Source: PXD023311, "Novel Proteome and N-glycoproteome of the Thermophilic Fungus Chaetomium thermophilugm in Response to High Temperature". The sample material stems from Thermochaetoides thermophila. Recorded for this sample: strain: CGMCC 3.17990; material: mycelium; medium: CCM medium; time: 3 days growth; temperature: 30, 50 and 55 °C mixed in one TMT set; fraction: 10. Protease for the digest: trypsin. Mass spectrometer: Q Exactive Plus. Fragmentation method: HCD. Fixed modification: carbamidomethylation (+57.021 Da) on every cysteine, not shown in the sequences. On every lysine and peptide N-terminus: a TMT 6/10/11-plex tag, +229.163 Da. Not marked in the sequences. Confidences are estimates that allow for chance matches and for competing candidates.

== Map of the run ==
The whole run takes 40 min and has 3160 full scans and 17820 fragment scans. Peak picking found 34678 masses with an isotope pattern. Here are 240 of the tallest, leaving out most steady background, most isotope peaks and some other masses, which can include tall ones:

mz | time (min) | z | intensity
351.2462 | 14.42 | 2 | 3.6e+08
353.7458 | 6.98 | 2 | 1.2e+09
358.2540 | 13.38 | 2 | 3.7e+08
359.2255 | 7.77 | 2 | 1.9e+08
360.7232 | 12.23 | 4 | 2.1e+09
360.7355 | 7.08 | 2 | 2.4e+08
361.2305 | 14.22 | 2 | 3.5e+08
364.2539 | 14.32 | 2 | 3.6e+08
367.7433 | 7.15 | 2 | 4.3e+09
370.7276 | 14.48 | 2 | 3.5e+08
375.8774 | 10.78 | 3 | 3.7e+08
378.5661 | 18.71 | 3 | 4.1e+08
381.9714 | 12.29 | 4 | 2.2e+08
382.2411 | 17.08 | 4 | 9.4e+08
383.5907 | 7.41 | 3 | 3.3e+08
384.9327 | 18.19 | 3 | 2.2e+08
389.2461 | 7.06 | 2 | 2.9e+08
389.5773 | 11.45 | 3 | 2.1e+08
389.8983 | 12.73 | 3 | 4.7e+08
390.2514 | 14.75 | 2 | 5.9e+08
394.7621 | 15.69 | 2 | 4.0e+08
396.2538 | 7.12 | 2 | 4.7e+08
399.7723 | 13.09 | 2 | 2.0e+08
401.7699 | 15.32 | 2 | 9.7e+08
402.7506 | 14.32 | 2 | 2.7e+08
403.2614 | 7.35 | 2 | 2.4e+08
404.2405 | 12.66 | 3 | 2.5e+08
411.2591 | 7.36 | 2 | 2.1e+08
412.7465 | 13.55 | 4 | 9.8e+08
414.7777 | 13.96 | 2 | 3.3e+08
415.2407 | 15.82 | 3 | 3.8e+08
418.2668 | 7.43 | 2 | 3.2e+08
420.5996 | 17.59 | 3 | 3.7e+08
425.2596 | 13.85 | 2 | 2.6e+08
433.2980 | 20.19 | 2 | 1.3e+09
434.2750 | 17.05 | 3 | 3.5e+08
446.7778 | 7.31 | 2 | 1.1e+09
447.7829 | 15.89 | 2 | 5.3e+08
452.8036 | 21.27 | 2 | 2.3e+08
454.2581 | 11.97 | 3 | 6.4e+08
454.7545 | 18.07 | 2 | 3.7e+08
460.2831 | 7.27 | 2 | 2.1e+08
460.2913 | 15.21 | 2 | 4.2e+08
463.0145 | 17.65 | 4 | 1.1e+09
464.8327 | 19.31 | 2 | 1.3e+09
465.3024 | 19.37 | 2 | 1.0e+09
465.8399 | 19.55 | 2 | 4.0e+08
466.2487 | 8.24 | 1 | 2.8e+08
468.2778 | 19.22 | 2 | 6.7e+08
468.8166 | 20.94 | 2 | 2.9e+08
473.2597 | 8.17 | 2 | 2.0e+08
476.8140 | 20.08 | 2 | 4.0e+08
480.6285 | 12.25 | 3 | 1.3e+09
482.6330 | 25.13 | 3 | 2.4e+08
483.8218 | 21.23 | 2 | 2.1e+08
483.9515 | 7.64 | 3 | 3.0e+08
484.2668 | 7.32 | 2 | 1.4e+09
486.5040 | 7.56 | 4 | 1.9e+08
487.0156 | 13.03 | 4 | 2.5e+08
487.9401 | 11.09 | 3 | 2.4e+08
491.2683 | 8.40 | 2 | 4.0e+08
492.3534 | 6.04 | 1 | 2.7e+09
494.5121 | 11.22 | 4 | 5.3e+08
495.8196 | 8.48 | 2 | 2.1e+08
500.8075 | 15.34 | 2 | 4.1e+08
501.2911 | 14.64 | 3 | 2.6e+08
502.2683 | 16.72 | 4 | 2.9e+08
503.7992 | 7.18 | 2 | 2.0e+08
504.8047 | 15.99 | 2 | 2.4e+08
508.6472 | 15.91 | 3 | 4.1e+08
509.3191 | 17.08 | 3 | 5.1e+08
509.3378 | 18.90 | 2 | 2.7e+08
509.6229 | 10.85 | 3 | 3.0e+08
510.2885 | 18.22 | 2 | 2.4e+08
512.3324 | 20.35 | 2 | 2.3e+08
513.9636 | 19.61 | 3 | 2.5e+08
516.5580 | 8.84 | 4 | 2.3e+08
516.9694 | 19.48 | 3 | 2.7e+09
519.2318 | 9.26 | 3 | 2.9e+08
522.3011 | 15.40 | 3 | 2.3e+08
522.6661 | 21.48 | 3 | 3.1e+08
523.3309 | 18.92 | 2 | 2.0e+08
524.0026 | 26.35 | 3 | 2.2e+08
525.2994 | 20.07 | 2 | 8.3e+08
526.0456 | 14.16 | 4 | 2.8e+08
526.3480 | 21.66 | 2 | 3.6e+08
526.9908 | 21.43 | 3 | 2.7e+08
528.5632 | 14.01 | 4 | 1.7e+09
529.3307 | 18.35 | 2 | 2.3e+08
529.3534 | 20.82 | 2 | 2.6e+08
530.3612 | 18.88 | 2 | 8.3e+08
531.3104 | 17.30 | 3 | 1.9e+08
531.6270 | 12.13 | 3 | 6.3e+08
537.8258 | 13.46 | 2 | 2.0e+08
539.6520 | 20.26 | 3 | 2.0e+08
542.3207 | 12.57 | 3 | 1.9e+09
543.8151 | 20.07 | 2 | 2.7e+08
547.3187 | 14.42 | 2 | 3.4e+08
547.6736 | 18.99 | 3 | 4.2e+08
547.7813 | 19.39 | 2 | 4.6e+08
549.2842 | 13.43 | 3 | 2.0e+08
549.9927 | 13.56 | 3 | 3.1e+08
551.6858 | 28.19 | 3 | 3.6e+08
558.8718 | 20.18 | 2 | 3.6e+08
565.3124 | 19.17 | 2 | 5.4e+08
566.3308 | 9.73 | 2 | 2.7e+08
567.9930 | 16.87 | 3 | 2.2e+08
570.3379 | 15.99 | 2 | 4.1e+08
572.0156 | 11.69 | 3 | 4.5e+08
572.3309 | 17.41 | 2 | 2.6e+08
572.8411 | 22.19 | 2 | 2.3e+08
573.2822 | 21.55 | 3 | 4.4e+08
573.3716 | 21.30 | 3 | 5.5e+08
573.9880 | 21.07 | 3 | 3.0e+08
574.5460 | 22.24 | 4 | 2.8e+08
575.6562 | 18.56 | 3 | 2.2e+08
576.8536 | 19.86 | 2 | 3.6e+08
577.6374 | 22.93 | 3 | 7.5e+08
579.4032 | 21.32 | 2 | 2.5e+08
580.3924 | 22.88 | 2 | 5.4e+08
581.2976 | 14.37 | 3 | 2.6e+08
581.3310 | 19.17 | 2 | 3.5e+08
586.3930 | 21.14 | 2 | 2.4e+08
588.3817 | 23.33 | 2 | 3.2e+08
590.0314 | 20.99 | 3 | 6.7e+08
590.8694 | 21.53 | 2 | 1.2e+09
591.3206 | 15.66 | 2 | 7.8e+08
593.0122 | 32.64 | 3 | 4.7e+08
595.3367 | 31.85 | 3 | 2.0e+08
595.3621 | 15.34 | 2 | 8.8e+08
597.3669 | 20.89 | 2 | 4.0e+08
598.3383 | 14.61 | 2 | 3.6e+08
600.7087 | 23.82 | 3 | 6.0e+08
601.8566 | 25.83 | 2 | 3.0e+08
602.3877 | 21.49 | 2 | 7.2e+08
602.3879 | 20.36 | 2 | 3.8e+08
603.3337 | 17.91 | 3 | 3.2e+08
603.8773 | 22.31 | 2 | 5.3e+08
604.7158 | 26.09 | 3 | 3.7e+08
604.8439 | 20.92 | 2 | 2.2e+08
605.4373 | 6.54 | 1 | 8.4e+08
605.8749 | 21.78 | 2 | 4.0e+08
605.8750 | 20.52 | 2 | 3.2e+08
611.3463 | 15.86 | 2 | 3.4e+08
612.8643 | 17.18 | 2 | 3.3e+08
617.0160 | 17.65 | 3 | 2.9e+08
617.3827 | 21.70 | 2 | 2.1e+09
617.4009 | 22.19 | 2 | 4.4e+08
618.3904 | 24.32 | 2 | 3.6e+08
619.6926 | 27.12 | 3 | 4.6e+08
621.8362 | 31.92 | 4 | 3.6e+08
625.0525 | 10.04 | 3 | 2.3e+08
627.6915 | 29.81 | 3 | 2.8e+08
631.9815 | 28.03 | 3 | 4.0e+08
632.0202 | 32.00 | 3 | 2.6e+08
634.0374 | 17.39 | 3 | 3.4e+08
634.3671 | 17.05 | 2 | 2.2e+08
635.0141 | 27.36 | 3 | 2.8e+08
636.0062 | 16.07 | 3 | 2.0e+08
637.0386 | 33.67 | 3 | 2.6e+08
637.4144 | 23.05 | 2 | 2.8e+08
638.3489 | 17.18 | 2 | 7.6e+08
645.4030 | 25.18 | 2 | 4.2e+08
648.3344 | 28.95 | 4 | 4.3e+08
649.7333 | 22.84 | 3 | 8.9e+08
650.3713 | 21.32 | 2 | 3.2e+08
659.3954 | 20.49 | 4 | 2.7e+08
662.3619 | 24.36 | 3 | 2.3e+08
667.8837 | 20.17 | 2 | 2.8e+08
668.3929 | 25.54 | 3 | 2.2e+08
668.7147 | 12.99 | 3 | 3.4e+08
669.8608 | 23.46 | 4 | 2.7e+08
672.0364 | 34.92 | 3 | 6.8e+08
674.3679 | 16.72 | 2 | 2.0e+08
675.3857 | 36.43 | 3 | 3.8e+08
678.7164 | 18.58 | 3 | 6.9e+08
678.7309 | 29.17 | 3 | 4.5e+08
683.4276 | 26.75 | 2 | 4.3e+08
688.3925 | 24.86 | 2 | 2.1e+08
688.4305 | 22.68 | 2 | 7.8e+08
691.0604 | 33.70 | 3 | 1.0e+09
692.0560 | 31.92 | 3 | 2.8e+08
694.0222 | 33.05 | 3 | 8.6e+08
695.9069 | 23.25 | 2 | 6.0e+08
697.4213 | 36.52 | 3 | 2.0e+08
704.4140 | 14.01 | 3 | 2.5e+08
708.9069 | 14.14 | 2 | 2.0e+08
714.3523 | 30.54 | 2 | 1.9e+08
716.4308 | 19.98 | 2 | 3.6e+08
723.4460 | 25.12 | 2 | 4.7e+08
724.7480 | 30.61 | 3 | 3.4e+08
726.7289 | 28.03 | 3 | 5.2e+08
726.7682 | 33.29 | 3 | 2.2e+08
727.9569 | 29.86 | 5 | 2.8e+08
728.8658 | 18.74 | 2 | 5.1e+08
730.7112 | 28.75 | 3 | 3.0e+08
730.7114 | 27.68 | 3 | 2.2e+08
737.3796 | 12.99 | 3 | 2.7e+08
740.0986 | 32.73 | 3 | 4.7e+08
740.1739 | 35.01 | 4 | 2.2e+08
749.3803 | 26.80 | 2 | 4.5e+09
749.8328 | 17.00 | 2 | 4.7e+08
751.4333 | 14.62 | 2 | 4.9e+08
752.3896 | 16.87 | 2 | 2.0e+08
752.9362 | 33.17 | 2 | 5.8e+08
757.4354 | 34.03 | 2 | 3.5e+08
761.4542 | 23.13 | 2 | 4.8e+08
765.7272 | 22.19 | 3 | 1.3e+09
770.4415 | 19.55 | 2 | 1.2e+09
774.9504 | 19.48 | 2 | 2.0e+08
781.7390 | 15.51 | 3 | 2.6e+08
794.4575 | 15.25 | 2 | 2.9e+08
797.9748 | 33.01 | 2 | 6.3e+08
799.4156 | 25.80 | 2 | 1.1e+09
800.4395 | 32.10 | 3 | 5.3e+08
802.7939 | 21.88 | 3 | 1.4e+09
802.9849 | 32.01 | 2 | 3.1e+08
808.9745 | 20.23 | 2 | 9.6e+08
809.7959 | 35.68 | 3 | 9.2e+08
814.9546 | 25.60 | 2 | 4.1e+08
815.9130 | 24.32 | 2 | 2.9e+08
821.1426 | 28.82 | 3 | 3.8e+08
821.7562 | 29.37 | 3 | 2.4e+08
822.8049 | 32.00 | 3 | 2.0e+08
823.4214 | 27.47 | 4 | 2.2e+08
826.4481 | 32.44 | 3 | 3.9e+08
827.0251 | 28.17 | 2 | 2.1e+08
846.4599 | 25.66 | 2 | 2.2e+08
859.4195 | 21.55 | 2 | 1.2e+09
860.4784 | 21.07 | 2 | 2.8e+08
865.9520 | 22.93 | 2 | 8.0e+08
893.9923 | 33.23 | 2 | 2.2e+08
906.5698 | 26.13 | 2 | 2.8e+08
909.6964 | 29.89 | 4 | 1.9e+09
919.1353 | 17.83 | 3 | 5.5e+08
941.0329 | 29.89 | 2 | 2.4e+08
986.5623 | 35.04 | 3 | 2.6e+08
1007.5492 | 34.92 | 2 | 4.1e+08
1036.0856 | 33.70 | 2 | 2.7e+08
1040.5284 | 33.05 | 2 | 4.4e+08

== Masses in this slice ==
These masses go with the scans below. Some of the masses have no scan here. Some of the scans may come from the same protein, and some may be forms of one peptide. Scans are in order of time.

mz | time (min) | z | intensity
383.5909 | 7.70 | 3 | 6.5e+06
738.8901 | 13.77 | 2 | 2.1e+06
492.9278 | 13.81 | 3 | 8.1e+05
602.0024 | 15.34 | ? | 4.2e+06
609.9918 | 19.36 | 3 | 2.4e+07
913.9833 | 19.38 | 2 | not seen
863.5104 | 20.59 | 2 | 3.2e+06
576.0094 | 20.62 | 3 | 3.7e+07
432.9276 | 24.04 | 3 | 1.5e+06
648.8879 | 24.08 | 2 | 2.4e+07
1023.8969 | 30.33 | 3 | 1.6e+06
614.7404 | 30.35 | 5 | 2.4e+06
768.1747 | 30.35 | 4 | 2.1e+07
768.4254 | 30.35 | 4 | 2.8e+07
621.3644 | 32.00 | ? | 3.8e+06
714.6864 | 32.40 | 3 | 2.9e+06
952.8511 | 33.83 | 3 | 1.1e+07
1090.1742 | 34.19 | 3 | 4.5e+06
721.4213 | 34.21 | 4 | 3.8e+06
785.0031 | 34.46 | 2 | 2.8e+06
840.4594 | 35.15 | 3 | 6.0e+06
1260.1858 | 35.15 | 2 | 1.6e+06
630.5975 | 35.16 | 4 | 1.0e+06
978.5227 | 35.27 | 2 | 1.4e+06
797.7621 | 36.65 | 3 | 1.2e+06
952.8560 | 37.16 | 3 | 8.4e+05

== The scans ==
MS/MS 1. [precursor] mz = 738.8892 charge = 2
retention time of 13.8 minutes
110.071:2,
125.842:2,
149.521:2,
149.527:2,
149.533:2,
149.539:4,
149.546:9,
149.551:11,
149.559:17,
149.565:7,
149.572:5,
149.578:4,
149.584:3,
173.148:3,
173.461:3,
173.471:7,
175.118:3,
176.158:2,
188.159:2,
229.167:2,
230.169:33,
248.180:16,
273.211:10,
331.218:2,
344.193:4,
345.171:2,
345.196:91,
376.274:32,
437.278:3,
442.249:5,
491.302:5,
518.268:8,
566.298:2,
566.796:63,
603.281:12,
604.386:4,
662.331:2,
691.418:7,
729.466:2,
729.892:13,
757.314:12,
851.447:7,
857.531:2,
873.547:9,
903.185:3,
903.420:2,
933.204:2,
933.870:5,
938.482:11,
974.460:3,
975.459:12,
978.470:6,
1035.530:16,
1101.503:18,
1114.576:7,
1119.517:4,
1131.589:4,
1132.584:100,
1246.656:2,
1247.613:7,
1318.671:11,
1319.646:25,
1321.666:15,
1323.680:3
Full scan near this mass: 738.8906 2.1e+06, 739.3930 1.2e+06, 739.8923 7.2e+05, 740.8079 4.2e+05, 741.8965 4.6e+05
Candidate sequences:
- DPPSCSLDK (prob. 0.99)
Source protein: Putative cell wall protein (CTHT_0072510, G0SFX7, Chaetomium thermophilum)
Matched peaks: 230.169 -> cleaved tag, 345.196 -> b1, 376.274 -> y1, 442.249 -> b2, 491.302 -> y2, 518.268 -> y7(2+), 566.796 -> y8(2+), 604.386 -> y3, 691.418 -> y4, 729.892 -> prec-H2O(2+), 851.447 -> y5, 938.482 -> y6, 1035.530 -> y7, 1101.503 -> b8, 1114.576 -> y8-H2O, 1132.584 -> y8

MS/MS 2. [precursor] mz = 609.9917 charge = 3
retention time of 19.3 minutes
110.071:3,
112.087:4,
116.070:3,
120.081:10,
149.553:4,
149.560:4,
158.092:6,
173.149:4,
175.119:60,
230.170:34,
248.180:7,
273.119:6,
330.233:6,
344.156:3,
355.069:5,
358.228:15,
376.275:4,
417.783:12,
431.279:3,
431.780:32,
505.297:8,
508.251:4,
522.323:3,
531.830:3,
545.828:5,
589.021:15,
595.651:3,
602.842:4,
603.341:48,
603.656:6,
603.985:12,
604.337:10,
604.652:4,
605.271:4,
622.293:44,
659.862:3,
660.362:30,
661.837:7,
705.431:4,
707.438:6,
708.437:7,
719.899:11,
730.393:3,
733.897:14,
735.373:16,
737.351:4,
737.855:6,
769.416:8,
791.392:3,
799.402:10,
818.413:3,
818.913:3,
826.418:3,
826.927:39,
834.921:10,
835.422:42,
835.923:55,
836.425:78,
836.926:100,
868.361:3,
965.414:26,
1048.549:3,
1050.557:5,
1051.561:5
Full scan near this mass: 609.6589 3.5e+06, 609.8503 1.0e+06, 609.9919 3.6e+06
Candidate sequences:
- QFKPMDNFADR isolated at M+1 (prob. 0.99)
Source protein: 2-methylcitrate dehydratase-like protein (CTHT_0013170, G0S1D1, Chaetomium thermophilum)
Matched peaks: 112.087 -> immonium R-NH3, 120.081 -> immonium F, 158.092 -> y1-NH3, 175.119 -> y1, 230.170 -> cleaved tag, 273.119 -> y2-NH3, 330.233 -> a1, 344.156 -> y3-NH3, 358.228 -> b1, 431.780 -> b3(2+), 505.297 -> b2, 508.251 -> y4, 545.828 -> b5(2+), 603.341 -> b6(2+), 603.656 -> prec-H2O(3+), 603.985 -> prec-NH3(3+), 605.271 -> y5-NH3, 622.293 -> y5, 660.362 -> b7(2+), 661.837 -> y9(2+), 733.897 -> b8(2+), 735.373 -> y10(2+), 769.416 -> b9(2+), 818.413 -> b10-NH3(2+), 818.913 -> b10-NH3(2+) 13C, 826.927 -> b10(2+), 868.361 -> y7, 965.414 -> y8

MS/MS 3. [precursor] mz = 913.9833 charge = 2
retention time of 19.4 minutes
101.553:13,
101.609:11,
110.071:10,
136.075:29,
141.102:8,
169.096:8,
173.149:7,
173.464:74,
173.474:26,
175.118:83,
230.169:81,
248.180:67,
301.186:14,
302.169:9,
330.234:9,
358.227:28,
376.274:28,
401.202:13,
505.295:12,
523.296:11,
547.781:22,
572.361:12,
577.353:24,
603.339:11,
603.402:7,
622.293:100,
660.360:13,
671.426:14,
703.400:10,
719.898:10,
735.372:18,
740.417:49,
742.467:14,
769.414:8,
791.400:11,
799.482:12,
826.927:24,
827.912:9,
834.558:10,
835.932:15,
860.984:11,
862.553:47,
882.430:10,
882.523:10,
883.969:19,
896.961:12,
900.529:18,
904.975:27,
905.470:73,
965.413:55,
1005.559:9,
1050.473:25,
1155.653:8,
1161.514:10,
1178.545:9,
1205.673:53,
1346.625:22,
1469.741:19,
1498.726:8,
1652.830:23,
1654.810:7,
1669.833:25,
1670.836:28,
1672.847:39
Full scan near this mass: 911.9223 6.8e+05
Candidate sequences:
- QFKPMDNFADR (prob. 0.99)
Source protein: 2-methylcitrate dehydratase-like protein (CTHT_0013170, G0S1D1, Chaetomium thermophilum)
Matched peaks: 175.118 -> y1, 230.169 -> cleaved tag, 330.234 -> a1, 358.227 -> b1, 505.295 -> b2, 603.339 -> b6(2+), 622.293 -> y5, 660.360 -> b7(2+), 735.372 -> y10(2+), 769.414 -> b9(2+), 826.927 -> b10(2+), 834.558 -> a3, 862.553 -> b3, 904.975 -> prec-H2O(2+), 905.470 -> prec-NH3(2+), 965.413 -> y8, 1205.673 -> b6, 1469.741 -> y10

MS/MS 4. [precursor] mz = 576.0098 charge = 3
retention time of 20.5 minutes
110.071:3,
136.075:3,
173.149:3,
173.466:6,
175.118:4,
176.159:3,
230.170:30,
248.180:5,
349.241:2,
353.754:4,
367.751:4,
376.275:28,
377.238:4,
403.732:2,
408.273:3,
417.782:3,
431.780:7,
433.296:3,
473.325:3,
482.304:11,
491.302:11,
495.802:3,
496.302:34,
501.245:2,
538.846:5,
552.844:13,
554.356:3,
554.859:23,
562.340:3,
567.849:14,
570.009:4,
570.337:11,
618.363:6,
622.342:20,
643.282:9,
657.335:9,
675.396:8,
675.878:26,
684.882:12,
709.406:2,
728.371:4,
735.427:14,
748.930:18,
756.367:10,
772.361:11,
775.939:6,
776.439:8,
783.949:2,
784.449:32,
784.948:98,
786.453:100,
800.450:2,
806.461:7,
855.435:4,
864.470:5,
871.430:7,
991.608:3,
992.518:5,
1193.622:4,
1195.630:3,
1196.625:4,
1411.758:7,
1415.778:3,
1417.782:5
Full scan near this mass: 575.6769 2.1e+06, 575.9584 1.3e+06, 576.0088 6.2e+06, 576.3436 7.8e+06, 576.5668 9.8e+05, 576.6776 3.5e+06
Candidate sequences:
- FKQEIMDK (prob. 0.99)
Source protein: t-SNARE coiled-coil homology domain-containing protein (CTHT_0048070, G0SAW9, Chaetomium thermophilum)
Matched peaks: 230.170 -> cleaved tag, 349.241 -> a1, 367.751 -> b2(2+), 376.275 -> y1, 377.238 -> b1, 431.780 -> b3(2+), 491.302 -> y2, 496.302 -> b4(2+), 552.844 -> b5(2+), 570.009 -> prec-H2O(3+), 570.337 -> prec-NH3(3+), 618.363 -> b6(2+), 622.342 -> y3, 675.396 -> y7(2+), 675.878 -> b7(2+), 735.427 -> y4, 864.470 -> y5, 992.518 -> y6

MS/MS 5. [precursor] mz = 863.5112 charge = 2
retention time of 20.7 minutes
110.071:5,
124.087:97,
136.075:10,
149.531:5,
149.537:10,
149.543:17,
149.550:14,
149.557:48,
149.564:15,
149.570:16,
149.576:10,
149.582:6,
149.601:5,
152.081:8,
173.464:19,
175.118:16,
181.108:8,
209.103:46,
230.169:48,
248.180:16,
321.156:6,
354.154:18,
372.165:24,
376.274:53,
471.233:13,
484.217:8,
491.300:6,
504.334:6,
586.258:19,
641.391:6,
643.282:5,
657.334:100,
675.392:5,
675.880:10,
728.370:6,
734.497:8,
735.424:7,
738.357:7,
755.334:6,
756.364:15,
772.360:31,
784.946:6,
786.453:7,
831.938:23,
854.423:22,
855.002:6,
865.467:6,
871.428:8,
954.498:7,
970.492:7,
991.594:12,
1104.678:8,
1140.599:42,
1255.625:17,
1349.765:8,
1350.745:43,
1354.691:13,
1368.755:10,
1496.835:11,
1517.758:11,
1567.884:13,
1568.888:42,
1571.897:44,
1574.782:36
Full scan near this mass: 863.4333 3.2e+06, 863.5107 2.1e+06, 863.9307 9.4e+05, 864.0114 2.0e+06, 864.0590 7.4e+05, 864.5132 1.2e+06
The same neutral mass as scan 4, at another charge and at about the same time. Shared peaks include that scan's b7(2+), y1, y2, y4 and y7(2+).
Candidate sequences:
- FKQEIMDK (prob. 0.90)
Source protein: t-SNARE coiled-coil homology domain-containing protein (CTHT_0048070, G0SAW9, Chaetomium thermophilum)
Matched peaks: 230.169 -> cleaved tag, 376.274 -> y1, 491.300 -> y2, 675.392 -> y7(2+), 675.880 -> b7(2+), 734.497 -> b2, 735.424 -> y4, 855.002 -> prec-NH3(2+), 991.594 -> b4, 1104.678 -> b5, 1350.745 -> b7

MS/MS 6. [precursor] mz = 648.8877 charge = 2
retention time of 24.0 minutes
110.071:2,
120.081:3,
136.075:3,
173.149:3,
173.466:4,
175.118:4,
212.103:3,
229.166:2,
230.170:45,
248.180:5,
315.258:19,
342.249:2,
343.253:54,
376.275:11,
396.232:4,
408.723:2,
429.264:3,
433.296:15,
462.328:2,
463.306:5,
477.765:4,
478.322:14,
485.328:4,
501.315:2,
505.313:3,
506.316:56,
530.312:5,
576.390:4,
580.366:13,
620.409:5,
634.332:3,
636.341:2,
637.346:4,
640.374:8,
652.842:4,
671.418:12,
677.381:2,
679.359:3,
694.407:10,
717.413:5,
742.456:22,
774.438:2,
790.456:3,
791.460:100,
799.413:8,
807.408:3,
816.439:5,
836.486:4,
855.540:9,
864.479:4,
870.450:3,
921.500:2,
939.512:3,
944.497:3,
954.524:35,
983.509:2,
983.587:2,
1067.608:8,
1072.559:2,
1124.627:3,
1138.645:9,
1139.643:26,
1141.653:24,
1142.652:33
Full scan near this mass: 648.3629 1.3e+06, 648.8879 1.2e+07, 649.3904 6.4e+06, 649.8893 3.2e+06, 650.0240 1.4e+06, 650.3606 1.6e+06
Candidate sequences:
- LYPNFGK (prob. 0.99)
Source protein: V-type proton ATPase subunit (CTHT_0006530, G0RYF7, Chaetomium thermophilum)
Matched peaks: 120.081 -> immonium F, 136.075 -> immonium Y, 212.103 -> internal PN, 230.170 -> cleaved tag, 315.258 -> a1, 343.253 -> b1, 376.275 -> y1, 396.232 -> y5(2+), 433.296 -> y2, 477.765 -> y6(2+), 478.322 -> a2, 506.316 -> b2, 580.366 -> y3, 640.374 -> prec-NH3(2+), 677.381 -> y4-NH3, 694.407 -> y4, 717.413 -> b4, 774.438 -> y5-NH3, 791.460 -> y5, 836.486 -> a5, 864.479 -> b5, 921.500 -> b6, 954.524 -> y6

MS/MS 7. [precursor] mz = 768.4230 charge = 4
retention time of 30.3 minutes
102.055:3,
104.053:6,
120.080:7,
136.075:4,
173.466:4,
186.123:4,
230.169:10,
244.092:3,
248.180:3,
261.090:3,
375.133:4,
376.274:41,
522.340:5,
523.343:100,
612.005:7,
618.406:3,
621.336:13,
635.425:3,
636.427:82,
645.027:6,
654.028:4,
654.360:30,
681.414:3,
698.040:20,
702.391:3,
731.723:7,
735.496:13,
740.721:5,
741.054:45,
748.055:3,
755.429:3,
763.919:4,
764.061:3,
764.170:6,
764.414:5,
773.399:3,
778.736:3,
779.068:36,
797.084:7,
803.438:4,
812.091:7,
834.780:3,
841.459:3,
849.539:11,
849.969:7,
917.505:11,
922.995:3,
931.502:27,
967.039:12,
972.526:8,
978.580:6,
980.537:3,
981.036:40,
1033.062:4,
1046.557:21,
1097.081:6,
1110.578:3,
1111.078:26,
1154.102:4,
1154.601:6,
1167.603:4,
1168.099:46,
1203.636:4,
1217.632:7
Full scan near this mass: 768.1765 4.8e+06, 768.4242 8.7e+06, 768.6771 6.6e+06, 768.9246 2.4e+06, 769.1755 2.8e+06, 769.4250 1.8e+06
Candidate sequences:
- KFEFQRPYGSYVMENVLFK isolated at M+1 (prob. 0.99)
Source protein: 2-methylcitrate dehydratase-like protein (CTHT_0013170, G0S1D1, Chaetomium thermophilum)
Matched peaks: 102.055 -> immonium E, 104.053 -> immonium M, 120.080 -> immonium F, 136.075 -> immonium Y, 230.169 -> cleaved tag, 244.092 -> internal EN, 261.090 -> internal ME, 375.133 -> internal MEN, 376.274 -> y1, 523.343 -> y2, 621.336 -> b11(3+), 636.427 -> y3, 654.360 -> b12(3+), 698.040 -> b13(3+), 735.496 -> y4, 741.054 -> b14(3+), 763.919 -> prec-NH3(4+), 764.170 -> prec-NH3(4+) 13C, 779.068 -> b15(3+), 812.091 -> b16(3+), 841.459 -> b10-NH3(2+), 849.539 -> y5, 849.969 -> b10(2+), 922.995 -> b11-NH3(2+), 931.502 -> b11(2+), 972.526 -> b12-NH3(2+), 978.580 -> y6, 981.036 -> b12(2+), 1046.557 -> b13(2+), 1111.078 -> b14(2+), 1168.099 -> b15(2+), 1217.632 -> b16(2+)

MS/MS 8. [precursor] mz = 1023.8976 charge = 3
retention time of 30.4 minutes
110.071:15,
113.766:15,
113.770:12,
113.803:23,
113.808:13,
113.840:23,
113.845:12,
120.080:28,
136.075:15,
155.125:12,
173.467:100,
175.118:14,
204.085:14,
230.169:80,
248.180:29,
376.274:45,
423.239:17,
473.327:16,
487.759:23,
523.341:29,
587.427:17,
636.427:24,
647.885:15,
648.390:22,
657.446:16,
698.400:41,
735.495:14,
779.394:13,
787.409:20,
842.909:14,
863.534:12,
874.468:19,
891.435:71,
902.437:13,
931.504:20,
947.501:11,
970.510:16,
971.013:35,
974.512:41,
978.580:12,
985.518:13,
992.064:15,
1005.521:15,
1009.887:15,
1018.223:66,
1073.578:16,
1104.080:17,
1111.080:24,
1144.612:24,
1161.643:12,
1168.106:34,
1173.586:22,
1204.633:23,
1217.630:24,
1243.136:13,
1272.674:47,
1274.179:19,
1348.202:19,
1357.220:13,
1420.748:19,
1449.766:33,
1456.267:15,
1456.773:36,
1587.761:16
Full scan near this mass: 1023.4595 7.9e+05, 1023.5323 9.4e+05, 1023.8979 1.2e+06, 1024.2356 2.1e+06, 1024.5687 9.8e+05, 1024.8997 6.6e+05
Candidate sequences:
- KFEFQRPYGSYVMENVLFK (prob. 0.99)
Source protein: 2-methylcitrate dehydratase-like protein (CTHT_0013170, G0S1D1, Chaetomium thermophilum)
Matched peaks: 120.080 -> immonium F, 136.075 -> immonium Y, 230.169 -> cleaved tag, 376.274 -> y1, 523.341 -> y2, 587.427 -> b1, 636.427 -> y3, 647.885 -> b6(2+), 648.390 -> b6(2+) 13C, 735.495 -> y4, 863.534 -> b3, 931.504 -> b11(2+), 978.580 -> y6, 1018.223 -> prec-NH3(3+), 1104.080 -> y16(2+), 1111.080 -> b14(2+), 1168.106 -> b15(2+), 1217.630 -> b16(2+), 1274.179 -> b17(2+)

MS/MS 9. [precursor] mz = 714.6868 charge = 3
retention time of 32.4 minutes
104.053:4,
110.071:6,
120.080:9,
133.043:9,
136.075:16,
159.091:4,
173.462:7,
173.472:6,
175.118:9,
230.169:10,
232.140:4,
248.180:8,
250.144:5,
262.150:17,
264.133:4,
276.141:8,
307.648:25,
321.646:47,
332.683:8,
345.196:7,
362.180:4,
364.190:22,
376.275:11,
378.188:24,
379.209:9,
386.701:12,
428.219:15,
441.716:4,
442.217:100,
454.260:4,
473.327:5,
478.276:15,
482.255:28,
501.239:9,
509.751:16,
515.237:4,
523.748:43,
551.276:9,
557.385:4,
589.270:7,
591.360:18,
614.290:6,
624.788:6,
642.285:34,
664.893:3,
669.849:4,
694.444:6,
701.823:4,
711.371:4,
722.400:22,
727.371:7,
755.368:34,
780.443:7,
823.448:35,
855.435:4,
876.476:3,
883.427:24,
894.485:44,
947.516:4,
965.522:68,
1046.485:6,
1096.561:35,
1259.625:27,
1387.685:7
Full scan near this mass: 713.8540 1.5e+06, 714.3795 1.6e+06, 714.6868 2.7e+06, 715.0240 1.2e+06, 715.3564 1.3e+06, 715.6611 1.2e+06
Candidate sequences:
- DHCIQYMAATMLVFGR (prob. 0.99)
Source protein: 2-methylcitrate dehydratase-like protein (CTHT_0013170, G0S1D1, Chaetomium thermophilum)
Matched peaks: 104.053 -> immonium M, 110.071 -> immonium H, 120.080 -> immonium F, 133.043 -> immonium C(cam), 136.075 -> immonium Y, 175.118 -> y1, 230.169 -> cleaved tag, 232.140 -> y2, 321.646 -> b3(2+), 345.196 -> b1, 362.180 -> y3-NH3, 378.188 -> b4(2+), 379.209 -> y3, 442.217 -> b5(2+), 454.260 -> a2, 478.276 -> y4, 482.255 -> b2, 515.237 -> b6-NH3(2+), 523.748 -> b6(2+), 589.270 -> b7(2+), 591.360 -> y5, 614.290 -> a3, 624.788 -> b8(2+), 642.285 -> b3, 701.823 -> b10-H2O(2+), 722.400 -> y6, 727.371 -> a4, 755.368 -> b4, 823.448 -> y7, 855.435 -> a5, 876.476 -> y8-H2O, 883.427 -> b5, 894.485 -> y8, 947.516 -> y9-H2O, 965.522 -> y9, 1046.485 -> b6, 1096.561 -> y10, 1259.625 -> y11, 1387.685 -> y12

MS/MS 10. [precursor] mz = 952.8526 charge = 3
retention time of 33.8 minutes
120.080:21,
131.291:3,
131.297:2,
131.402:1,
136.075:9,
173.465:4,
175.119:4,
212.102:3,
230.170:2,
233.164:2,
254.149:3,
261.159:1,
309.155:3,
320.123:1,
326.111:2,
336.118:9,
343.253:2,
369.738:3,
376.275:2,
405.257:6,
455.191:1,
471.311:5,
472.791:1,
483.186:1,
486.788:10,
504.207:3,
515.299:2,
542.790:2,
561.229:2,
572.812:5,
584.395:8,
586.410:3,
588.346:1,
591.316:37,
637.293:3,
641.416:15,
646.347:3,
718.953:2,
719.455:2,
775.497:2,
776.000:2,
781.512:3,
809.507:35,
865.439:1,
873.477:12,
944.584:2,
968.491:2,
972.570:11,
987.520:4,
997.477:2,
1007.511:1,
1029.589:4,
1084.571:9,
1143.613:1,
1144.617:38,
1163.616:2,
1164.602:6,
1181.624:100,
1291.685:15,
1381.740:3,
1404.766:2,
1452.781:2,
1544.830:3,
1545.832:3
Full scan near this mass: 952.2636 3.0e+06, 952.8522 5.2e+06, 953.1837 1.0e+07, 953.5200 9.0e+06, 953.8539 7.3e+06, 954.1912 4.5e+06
Candidate sequences:
- LQLGPAYGDFLASLPPNPSTSALAAR (prob. 0.99)
Source protein: V-type proton ATPase subunit (CTHT_0006530, G0RYF7, Chaetomium thermophilum)
Matched peaks: 120.080 -> immonium F, 136.075 -> immonium Y, 175.119 -> y1, 212.102 -> internal PN, 230.170 -> cleaved tag, 233.164 -> internal FL-CO, 261.159 -> internal FL, 309.155 -> internal PPN, 320.123 -> internal GDF, 336.118 -> internal YGD, 343.253 -> b1, 471.311 -> b2, 483.186 -> internal YGDF, 504.207 -> internal PAYGD, 542.790 -> y11(2+), 584.395 -> b3, 588.346 -> y6, 591.316 -> y12(2+), 641.416 -> b4, 781.512 -> a6, 809.507 -> b6, 873.477 -> y9, 972.570 -> b7, 987.520 -> y10, 1029.589 -> b8, 1084.571 -> y11, 1144.617 -> b9, 1163.616 -> y12-H2O, 1164.602 -> y12-NH3, 1181.624 -> y12, 1291.685 -> b10, 1381.740 -> y14, 1404.766 -> b11, 1452.781 -> y15, 1544.830 -> b13-H2O, 1545.832 -> b13-H2O 13C

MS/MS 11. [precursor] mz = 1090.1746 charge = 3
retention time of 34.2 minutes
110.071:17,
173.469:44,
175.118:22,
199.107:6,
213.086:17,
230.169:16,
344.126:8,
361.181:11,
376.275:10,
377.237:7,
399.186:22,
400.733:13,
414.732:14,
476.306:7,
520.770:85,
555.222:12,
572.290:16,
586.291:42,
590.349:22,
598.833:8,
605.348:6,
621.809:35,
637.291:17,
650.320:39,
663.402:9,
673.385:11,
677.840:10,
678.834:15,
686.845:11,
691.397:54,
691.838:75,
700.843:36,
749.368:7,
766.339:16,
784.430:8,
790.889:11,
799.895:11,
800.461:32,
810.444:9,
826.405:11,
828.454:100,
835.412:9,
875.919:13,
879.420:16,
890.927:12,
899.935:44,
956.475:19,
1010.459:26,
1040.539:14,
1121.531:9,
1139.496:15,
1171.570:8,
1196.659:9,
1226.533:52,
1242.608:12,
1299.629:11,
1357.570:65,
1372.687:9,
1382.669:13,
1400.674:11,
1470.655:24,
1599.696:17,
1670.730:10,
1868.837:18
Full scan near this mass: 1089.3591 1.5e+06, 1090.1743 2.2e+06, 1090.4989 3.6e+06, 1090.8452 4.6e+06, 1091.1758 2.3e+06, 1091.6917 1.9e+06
Candidate sequences:
- FVNTHPDMAGTPTAEIMSEMLEFEADR (prob. 0.99)
Source protein: V-type proton ATPase subunit (CTHT_0006530, G0RYF7, Chaetomium thermophilum)
Matched peaks: 110.071 -> immonium H, 175.118 -> y1, 199.107 -> internal TP, 213.086 -> internal PD, 230.169 -> cleaved tag, 344.126 -> internal PDM, 361.181 -> y3, 377.237 -> b1, 399.186 -> internal PTAE, 414.732 -> b5(2+), 476.306 -> b2, 520.770 -> b7(2+), 586.291 -> b8(2+), 590.349 -> b3, 621.809 -> b9(2+), 637.291 -> y5, 650.320 -> b10(2+), 663.402 -> a4, 673.385 -> b4-H2O, 691.397 -> b4, 691.838 -> b11-H2O(2+), 700.843 -> b11(2+), 749.368 -> b12(2+), 766.339 -> y6, 790.889 -> b13-H2O(2+), 799.895 -> b13(2+), 800.461 -> a5, 810.444 -> b5-H2O, 826.405 -> b14-H2O(2+), 828.454 -> b5, 835.412 -> b14(2+), 879.420 -> y7, 890.927 -> b15-H2O(2+), 899.935 -> b15(2+), 956.475 -> b16(2+), 1010.459 -> y8, 1040.539 -> b7, 1139.496 -> y9, 1171.570 -> b8, 1226.533 -> y10, 1242.608 -> b9, 1299.629 -> b10, 1357.570 -> y11, 1372.687 -> a11, 1382.669 -> b11-H2O, 1400.674 -> b11, 1470.655 -> y12, 1599.696 -> y13, 1670.730 -> y14, 1868.837 -> y16

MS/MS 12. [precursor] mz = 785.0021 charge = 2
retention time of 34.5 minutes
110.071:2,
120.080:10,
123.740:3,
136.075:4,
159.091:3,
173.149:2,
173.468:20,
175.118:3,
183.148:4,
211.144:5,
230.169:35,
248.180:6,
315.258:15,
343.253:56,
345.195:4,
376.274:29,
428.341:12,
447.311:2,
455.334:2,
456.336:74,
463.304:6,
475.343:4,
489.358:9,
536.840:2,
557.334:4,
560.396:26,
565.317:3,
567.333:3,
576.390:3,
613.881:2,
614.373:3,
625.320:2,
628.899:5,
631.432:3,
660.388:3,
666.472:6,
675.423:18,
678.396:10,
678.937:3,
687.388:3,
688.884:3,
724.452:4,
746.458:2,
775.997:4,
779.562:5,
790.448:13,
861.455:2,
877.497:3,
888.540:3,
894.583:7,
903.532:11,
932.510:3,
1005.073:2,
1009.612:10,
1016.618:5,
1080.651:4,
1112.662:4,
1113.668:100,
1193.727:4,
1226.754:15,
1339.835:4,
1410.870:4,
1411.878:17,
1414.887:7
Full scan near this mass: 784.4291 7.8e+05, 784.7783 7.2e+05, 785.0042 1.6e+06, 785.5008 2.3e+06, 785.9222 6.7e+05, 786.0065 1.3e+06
Candidate sequences:
- LIPLIDDALK (prob. 0.99)
Source protein: Replication factor C subunit 5 (CTHT_0013780, G0S1J1, Chaetomium thermophilum)
Matched peaks: 183.148 -> internal IP-CO, 211.144 -> internal IP, 230.169 -> cleaved tag, 315.258 -> a1, 343.253 -> b1, 376.274 -> y1, 428.341 -> a2, 456.336 -> b2, 489.358 -> y2, 557.334 -> y8(2+), 560.396 -> y3, 613.881 -> y9(2+), 625.320 -> internal PLIDDA, 666.472 -> b4, 675.423 -> y4, 775.997 -> prec-H2O(2+), 779.562 -> b5, 790.448 -> y5, 894.583 -> b6, 903.532 -> y6, 1009.612 -> b7, 1016.618 -> y7, 1080.651 -> b8, 1113.668 -> y8, 1193.727 -> b9, 1226.754 -> y9

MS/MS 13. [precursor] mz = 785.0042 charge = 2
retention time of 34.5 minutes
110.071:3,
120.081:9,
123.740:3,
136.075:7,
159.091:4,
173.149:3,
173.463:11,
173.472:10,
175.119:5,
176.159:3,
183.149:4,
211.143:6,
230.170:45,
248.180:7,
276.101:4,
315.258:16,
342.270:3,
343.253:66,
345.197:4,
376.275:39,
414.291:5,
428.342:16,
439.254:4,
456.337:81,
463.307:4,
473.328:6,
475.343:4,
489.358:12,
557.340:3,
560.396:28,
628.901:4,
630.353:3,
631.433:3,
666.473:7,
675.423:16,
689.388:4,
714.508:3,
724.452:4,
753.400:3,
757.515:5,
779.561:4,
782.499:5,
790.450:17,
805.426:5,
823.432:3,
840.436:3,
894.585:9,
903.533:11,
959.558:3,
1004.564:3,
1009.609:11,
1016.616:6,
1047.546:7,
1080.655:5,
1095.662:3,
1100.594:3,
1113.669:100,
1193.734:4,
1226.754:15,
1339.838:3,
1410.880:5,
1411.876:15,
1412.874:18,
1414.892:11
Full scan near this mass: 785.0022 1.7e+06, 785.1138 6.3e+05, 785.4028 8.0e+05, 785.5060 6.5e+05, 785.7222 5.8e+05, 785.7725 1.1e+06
Same precursor as scan 12 and at about the same time. Shared peaks include scan 12's y3, y4, y5, y6, y7, y8, y8(2+) and y9.
Candidate sequences:
- LIPLIDDALK (prob. 0.99)
Source protein: Replication factor C subunit 5 (CTHT_0013780, G0S1J1, Chaetomium thermophilum)
Matched peaks: 183.149 -> internal IP-CO, 211.143 -> internal IP, 230.170 -> cleaved tag, 315.258 -> a1, 343.253 -> b1, 376.275 -> y1, 428.342 -> a2, 439.254 -> internal PLID, 456.337 -> b2, 489.358 -> y2, 557.340 -> y8(2+), 560.396 -> y3, 666.473 -> b4, 675.423 -> y4, 779.561 -> b5, 790.450 -> y5, 894.585 -> b6, 903.533 -> y6, 1009.609 -> b7, 1016.616 -> y7, 1080.655 -> b8, 1095.662 -> y8-H2O, 1113.669 -> y8, 1193.734 -> b9, 1226.754 -> y9

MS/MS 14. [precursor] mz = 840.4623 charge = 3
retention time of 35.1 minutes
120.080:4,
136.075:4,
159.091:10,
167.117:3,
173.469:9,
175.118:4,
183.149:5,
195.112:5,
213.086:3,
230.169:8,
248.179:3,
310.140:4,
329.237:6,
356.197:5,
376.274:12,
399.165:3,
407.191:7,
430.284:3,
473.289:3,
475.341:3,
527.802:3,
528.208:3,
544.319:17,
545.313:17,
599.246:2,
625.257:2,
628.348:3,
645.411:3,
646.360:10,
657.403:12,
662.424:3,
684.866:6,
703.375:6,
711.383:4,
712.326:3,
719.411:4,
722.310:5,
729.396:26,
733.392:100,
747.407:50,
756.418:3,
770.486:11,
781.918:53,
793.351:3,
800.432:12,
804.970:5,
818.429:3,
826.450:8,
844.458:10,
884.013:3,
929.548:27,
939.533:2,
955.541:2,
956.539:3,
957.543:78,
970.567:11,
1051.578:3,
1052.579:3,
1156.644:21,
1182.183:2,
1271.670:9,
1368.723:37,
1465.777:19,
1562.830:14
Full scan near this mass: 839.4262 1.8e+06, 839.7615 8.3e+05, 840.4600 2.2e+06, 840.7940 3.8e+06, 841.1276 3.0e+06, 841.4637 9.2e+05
Candidate sequences:
- VTDTTPIPPPDWEALIGQIAR (prob. 0.99)
Source protein: Replication factor C subunit 5 (CTHT_0013780, G0S1J1, Chaetomium thermophilum)
Matched peaks: 159.091 -> immonium W, 167.117 -> internal PP-CO, 175.118 -> y1, 195.112 -> internal PP, 213.086 -> internal PD, 230.169 -> cleaved tag, 310.140 -> internal PPD, 329.237 -> b1, 399.165 -> internal PDW, 407.191 -> internal PPPD, 430.284 -> b2, 528.208 -> internal PDWE, 544.319 -> y5, 545.313 -> b3, 599.246 -> internal PDWEA, 625.257 -> internal PPDWE, 628.348 -> b4-H2O, 646.360 -> b4, 657.403 -> y6, 684.866 -> y12(2+), 712.326 -> internal PDWEAL, 719.411 -> a5, 722.310 -> internal PPPDWE, 729.396 -> b5-H2O, 733.392 -> y13(2+), 747.407 -> b5, 770.486 -> y7, 781.918 -> y14(2+), 826.450 -> b6-H2O, 844.458 -> b6, 929.548 -> a7, 939.533 -> b7-H2O, 957.543 -> b7, 970.567 -> y9, 1156.644 -> y10, 1271.670 -> y11, 1368.723 -> y12, 1465.777 -> y13, 1562.830 -> y14

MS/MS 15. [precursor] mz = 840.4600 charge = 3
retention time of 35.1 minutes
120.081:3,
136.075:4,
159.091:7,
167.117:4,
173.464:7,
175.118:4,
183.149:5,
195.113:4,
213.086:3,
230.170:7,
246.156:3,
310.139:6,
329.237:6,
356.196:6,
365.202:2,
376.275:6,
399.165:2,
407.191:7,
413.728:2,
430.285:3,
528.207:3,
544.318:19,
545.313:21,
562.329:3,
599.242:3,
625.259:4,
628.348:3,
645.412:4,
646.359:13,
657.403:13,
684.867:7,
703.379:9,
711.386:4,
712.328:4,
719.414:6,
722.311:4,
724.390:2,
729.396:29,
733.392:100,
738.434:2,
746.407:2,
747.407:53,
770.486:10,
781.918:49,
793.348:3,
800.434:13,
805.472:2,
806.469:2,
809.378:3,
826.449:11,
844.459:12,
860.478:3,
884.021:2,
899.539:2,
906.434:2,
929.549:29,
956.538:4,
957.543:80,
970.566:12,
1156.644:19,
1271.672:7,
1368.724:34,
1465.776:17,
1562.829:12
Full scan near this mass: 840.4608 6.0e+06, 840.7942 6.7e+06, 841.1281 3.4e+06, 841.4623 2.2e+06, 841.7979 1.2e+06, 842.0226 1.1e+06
The same precursor as scan 14 and at about the same time. Shared peaks include scan 14's y10, y11, y12, y12(2+), y13, y13(2+), y14 and y14(2+).
Candidate sequences:
- VTDTTPIPPPDWEALIGQIAR (prob. 0.99)
Source protein: Replication factor C subunit 5 (CTHT_0013780, G0S1J1, Chaetomium thermophilum)
Matched peaks: 159.091 -> immonium W, 167.117 -> internal PP-CO, 175.118 -> y1, 195.113 -> internal PP, 213.086 -> internal PD, 230.170 -> cleaved tag, 246.156 -> y2, 310.139 -> internal PPD, 329.237 -> b1, 399.165 -> internal PDW, 407.191 -> internal PPPD, 430.285 -> b2, 528.207 -> internal PDWE, 544.318 -> y5, 545.313 -> b3, 599.242 -> internal PDWEA, 625.259 -> internal PPDWE, 628.348 -> b4-H2O, 646.359 -> b4, 657.403 -> y6, 684.867 -> y12(2+), 712.328 -> internal PDWEAL, 719.414 -> a5, 722.311 -> internal PPPDWE, 724.390 -> y13-H2O(2+), 729.396 -> b5-H2O, 733.392 -> y13(2+), 747.407 -> b5, 770.486 -> y7, 781.918 -> y14(2+), 826.449 -> b6-H2O, 844.459 -> b6, 929.549 -> a7, 957.543 -> b7, 970.566 -> y9, 1156.644 -> y10, 1271.672 -> y11, 1368.724 -> y12, 1465.776 -> y13, 1562.829 -> y14

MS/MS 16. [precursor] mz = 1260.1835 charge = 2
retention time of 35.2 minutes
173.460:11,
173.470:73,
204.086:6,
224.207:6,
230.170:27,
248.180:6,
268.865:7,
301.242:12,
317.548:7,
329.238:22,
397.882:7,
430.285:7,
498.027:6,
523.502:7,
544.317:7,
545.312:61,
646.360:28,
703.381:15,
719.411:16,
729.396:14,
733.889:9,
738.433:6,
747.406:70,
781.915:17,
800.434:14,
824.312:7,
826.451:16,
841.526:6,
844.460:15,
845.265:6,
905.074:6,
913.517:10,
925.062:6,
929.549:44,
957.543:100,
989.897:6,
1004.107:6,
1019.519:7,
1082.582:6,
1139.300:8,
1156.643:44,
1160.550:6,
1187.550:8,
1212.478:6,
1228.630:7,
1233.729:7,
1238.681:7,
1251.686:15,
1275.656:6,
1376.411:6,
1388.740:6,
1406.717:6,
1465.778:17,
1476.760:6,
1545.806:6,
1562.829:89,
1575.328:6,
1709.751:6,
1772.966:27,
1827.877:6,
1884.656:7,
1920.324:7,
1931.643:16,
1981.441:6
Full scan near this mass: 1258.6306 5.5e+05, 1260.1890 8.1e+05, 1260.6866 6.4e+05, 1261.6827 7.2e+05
Same neutral mass as scan 15, at another charge and at about the same time. Shared peaks include that scan's b5, b6, b7, y5, y10, y13, y14 and y14(2+).
Candidate sequences:
- VTDTTPIPPPDWEALIGQIAR (prob. 0.99)
Source protein: Replication factor C subunit 5 (CTHT_0013780, G0S1J1, Chaetomium thermophilum)
Matched peaks: 230.170 -> cleaved tag, 301.242 -> a1, 329.238 -> b1, 430.285 -> b2, 544.317 -> y5, 545.312 -> b3, 646.360 -> b4, 719.411 -> a5, 729.396 -> b5-H2O, 747.406 -> b5, 781.915 -> y14(2+), 826.451 -> b6-H2O, 841.526 -> y8, 844.460 -> b6, 929.549 -> a7, 957.543 -> b7, 1156.643 -> y10, 1465.778 -> y13, 1545.806 -> y14-NH3, 1562.829 -> y14, 1772.966 -> y16

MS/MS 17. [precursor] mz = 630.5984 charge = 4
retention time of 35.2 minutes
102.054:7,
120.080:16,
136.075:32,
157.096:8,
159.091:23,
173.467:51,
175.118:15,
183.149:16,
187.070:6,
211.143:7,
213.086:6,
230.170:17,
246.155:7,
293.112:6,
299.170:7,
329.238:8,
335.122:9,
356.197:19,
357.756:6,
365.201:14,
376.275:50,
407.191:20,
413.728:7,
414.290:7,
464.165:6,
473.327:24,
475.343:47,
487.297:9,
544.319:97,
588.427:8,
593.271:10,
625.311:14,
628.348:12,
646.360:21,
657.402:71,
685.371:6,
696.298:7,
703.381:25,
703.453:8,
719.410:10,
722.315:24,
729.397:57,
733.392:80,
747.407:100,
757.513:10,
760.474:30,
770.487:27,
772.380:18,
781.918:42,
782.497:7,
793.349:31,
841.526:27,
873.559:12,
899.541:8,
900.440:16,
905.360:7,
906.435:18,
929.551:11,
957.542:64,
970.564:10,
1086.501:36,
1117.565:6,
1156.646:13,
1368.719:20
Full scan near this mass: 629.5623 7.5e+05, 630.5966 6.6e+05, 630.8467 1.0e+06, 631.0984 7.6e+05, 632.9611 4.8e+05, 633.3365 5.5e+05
The same neutral mass as scan 14, in a different charge state and at about the same time. Shared peaks include scan 14's y5, y6, y7, y9, y10, y12, y13(2+) and y14(2+).
Candidate sequences:
- VTDTTPIPPPDWEALIGQIAR (prob. 0.99)
Source protein: Replication factor C subunit 5 (CTHT_0013780, G0S1J1, Chaetomium thermophilum)
Matched peaks: 102.054 -> immonium E, 159.091 -> immonium W, 175.118 -> y1, 183.149 -> internal PI-CO, 211.143 -> internal PI, 213.086 -> internal PD, 230.170 -> cleaved tag, 246.155 -> y2, 299.170 -> internal IGQ, 329.238 -> b1, 407.191 -> internal PPPD, 487.297 -> y4, 544.319 -> y5, 593.271 -> internal PPPDW, 628.348 -> b4-H2O, 646.360 -> b4, 657.402 -> y6, 696.298 -> internal PPDWEA, 719.410 -> a5, 722.315 -> internal PPPDWE, 729.397 -> b5-H2O, 733.392 -> y13(2+), 747.407 -> b5, 770.487 -> y7, 781.918 -> y14(2+), 841.526 -> y8, 929.551 -> a7, 957.542 -> b7, 970.564 -> y9, 1156.646 -> y10, 1368.719 -> y12

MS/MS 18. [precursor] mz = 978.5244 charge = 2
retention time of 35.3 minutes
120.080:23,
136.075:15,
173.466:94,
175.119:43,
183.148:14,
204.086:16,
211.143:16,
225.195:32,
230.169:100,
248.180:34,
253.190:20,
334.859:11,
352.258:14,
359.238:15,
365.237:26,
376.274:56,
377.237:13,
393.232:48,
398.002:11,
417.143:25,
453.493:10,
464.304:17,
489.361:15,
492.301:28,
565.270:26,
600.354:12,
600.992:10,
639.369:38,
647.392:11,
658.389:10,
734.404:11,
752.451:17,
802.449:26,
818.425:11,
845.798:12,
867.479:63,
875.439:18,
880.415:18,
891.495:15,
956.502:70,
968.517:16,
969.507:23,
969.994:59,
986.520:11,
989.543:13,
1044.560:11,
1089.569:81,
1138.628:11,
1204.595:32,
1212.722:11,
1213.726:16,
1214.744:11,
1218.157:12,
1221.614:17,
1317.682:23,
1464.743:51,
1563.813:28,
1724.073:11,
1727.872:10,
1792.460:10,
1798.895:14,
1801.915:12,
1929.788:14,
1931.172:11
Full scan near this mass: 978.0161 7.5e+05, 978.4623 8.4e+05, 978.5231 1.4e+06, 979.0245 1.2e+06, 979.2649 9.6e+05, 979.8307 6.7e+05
Candidate sequences:
- YVFLDTLGCGLEALR (prob. 0.99)
Source protein: 2-methylcitrate dehydratase-like protein (CTHT_0013170, G0S1D1, Chaetomium thermophilum)
Matched peaks: 120.080 -> immonium F, 136.075 -> immonium Y, 175.119 -> y1, 230.169 -> cleaved tag, 359.238 -> y3, 365.237 -> a1, 393.232 -> b1, 464.304 -> a2, 492.301 -> b2, 639.369 -> b3, 658.389 -> y6, 752.451 -> b4, 867.479 -> b5, 875.439 -> y8, 1089.569 -> y10, 1138.628 -> b8, 1204.595 -> y11, 1317.682 -> y12, 1464.743 -> y13, 1563.813 -> y14

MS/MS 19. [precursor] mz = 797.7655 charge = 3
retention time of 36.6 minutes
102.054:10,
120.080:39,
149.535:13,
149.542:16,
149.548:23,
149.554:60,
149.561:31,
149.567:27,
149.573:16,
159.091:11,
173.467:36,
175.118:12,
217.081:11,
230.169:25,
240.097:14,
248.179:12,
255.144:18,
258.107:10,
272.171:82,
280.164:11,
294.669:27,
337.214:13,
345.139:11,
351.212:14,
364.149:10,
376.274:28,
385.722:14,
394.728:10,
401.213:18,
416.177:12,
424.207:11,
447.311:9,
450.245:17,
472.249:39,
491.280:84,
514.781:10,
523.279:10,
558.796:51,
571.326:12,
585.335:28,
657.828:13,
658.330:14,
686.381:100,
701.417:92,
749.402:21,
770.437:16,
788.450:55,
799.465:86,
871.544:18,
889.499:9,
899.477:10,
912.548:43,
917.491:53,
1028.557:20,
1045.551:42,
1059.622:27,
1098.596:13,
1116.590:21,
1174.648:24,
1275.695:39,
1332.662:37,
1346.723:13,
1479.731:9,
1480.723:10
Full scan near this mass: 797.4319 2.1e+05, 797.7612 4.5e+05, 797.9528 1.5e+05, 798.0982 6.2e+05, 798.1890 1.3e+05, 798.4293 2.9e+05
Candidate sequences:
- FNPLSEQATDFLITIAEPR (prob. 0.99)
Source protein: DNA 3'-5' helicase (CTHT_0069870, G0SHF8, Chaetomium thermophilum)
Matched peaks: 102.054 -> immonium E, 120.080 -> immonium F, 175.118 -> y1, 217.081 -> internal SE, 230.169 -> cleaved tag, 240.097 -> internal EQ-H2O, 255.144 -> y2-NH3, 258.107 -> internal EQ, 272.171 -> y2, 345.139 -> internal SEQ, 364.149 -> internal TDF, 401.213 -> y3, 416.177 -> internal SEQA, 472.249 -> y4, 491.280 -> b2, 585.335 -> y5, 686.381 -> y6, 701.417 -> b4, 770.437 -> b5-H2O, 788.450 -> b5, 799.465 -> y7, 889.499 -> a6, 899.477 -> b6-H2O, 912.548 -> y8, 917.491 -> b6, 1045.551 -> b7, 1059.622 -> y9, 1116.590 -> b8, 1174.648 -> y10, 1275.695 -> y11, 1332.662 -> b10, 1346.723 -> y12, 1479.731 -> b11, 1480.723 -> b11 13C

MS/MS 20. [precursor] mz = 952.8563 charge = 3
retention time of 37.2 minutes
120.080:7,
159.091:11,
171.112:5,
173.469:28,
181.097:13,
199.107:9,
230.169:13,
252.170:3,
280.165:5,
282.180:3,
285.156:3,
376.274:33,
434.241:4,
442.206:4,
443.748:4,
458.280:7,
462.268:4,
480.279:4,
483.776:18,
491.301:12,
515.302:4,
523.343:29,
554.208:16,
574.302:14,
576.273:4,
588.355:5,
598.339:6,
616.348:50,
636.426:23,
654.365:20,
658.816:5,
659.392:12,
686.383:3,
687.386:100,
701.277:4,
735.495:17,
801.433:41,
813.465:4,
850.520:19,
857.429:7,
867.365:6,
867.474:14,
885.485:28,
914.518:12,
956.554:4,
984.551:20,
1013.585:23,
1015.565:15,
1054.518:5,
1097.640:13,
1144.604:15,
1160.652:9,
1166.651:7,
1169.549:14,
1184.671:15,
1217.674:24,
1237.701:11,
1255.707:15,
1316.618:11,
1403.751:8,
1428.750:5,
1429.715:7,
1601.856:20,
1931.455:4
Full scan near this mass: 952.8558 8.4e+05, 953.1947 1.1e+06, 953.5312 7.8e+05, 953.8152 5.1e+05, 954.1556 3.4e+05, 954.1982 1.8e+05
Candidate sequences:
- GETGIPTVLSAPTWGFYDVLFK (prob. 0.99)
Source protein: 2-methylcitrate dehydratase-like protein (CTHT_0013170, G0S1D1, Chaetomium thermophilum)
Matched peaks: 120.080 -> immonium F, 159.091 -> immonium W, 171.112 -> internal GI, 181.097 -> internal PT-H2O, 199.107 -> internal PT, 230.169 -> cleaved tag, 376.274 -> y1, 442.206 -> internal PTWG, 523.343 -> y2, 574.302 -> b4, 636.426 -> y3, 659.392 -> a5, 687.386 -> b5, 735.495 -> y4, 801.433 -> y11(2+), 850.520 -> y5, 867.474 -> b7-H2O, 885.485 -> b7, 956.554 -> a8, 984.551 -> b8, 1013.585 -> y6, 1097.640 -> b9, 1160.652 -> y7, 1166.651 -> b10-H2O, 1184.671 -> b10, 1217.674 -> y8, 1237.701 -> b11-H2O, 1255.707 -> b11, 1403.751 -> y9, 1601.856 -> y11

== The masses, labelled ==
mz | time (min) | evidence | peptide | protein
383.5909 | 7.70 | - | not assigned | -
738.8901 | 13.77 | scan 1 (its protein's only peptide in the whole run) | DPPSCSLDK | Putative cell wall protein (G0SFX7) (rests on one peptide)
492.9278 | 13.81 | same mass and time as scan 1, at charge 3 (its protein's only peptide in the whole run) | DPPSCSLDK | Putative cell wall protein (G0SFX7) (rests on one peptide)
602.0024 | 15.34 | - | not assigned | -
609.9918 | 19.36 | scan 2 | QFKPMDNFADR isolated at M+1 | 2-methylcitrate dehydratase-like protein (G0S1D1)
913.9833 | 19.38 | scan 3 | QFKPMDNFADR | 2-methylcitrate dehydratase-like protein (G0S1D1)
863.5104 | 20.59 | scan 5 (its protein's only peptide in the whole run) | FKQEIMDK | t-SNARE coiled-coil homology domain-containing protein (G0SAW9) (rests on one peptide)
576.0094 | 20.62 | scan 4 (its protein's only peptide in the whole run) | FKQEIMDK | t-SNARE coiled-coil homology domain-containing protein (G0SAW9) (rests on one peptide)
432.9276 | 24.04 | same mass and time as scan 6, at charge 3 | LYPNFGK | V-type proton ATPase subunit (G0RYF7)
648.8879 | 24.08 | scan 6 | LYPNFGK | V-type proton ATPase subunit (G0RYF7)
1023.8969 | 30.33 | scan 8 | KFEFQRPYGSYVMENVLFK | 2-methylcitrate dehydratase-like protein (G0S1D1)
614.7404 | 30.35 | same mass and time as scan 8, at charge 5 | KFEFQRPYGSYVMENVLFK | 2-methylcitrate dehydratase-like protein (G0S1D1)
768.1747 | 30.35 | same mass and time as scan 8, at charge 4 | KFEFQRPYGSYVMENVLFK | 2-methylcitrate dehydratase-like protein (G0S1D1)
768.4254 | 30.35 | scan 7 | KFEFQRPYGSYVMENVLFK isolated at M+1 | 2-methylcitrate dehydratase-like protein (G0S1D1)
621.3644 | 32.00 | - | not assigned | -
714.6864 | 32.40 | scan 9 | DHCIQYMAATMLVFGR | 2-methylcitrate dehydratase-like protein (G0S1D1)
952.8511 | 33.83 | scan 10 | LQLGPAYGDFLASLPPNPSTSALAAR | V-type proton ATPase subunit (G0RYF7)
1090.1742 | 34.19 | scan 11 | FVNTHPDMAGTPTAEIMSEMLEFEADR | V-type proton ATPase subunit (G0RYF7)
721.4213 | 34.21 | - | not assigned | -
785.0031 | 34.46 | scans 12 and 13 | LIPLIDDALK | Replication factor C subunit 5 (G0S1J1)
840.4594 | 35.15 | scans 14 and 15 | VTDTTPIPPPDWEALIGQIAR | Replication factor C subunit 5 (G0S1J1)
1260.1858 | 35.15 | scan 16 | VTDTTPIPPPDWEALIGQIAR | Replication factor C subunit 5 (G0S1J1)
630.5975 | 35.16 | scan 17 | VTDTTPIPPPDWEALIGQIAR | Replication factor C subunit 5 (G0S1J1)
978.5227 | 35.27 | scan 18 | YVFLDTLGCGLEALR | 2-methylcitrate dehydratase-like protein (G0S1D1)
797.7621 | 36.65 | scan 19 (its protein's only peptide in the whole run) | FNPLSEQATDFLITIAEPR | DNA 3'-5' helicase (G0SHF8) (rests on one peptide)
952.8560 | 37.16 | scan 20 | GETGIPTVLSAPTWGFYDVLFK | 2-methylcitrate dehydratase-like protein (G0S1D1)

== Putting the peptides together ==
- Scans 2, 3, 7, 8, 9, 18 and 20: 5 peptides of 2-methylcitrate dehydratase-like protein (CTHT_0013170, G0S1D1, Chaetomium thermophilum). These scans cover residues 108-122, 315-336, 339-357 and 408-434 of its 566 residues.
- Scans 6, 10 and 11: 3 peptides of V-type proton ATPase subunit (CTHT_0006530, G0RYF7, Chaetomium thermophilum). These scans cover residues 44-69, 192-218 and 240-246 of its 365 residues.
- Scans 12, 13, 14, 15, 16 and 17: 2 peptides of Replication factor C subunit 5 (CTHT_0013780, G0S1J1, Chaetomium thermophilum). These scans cover residues 240-260 and 299-308 of its 352 residues.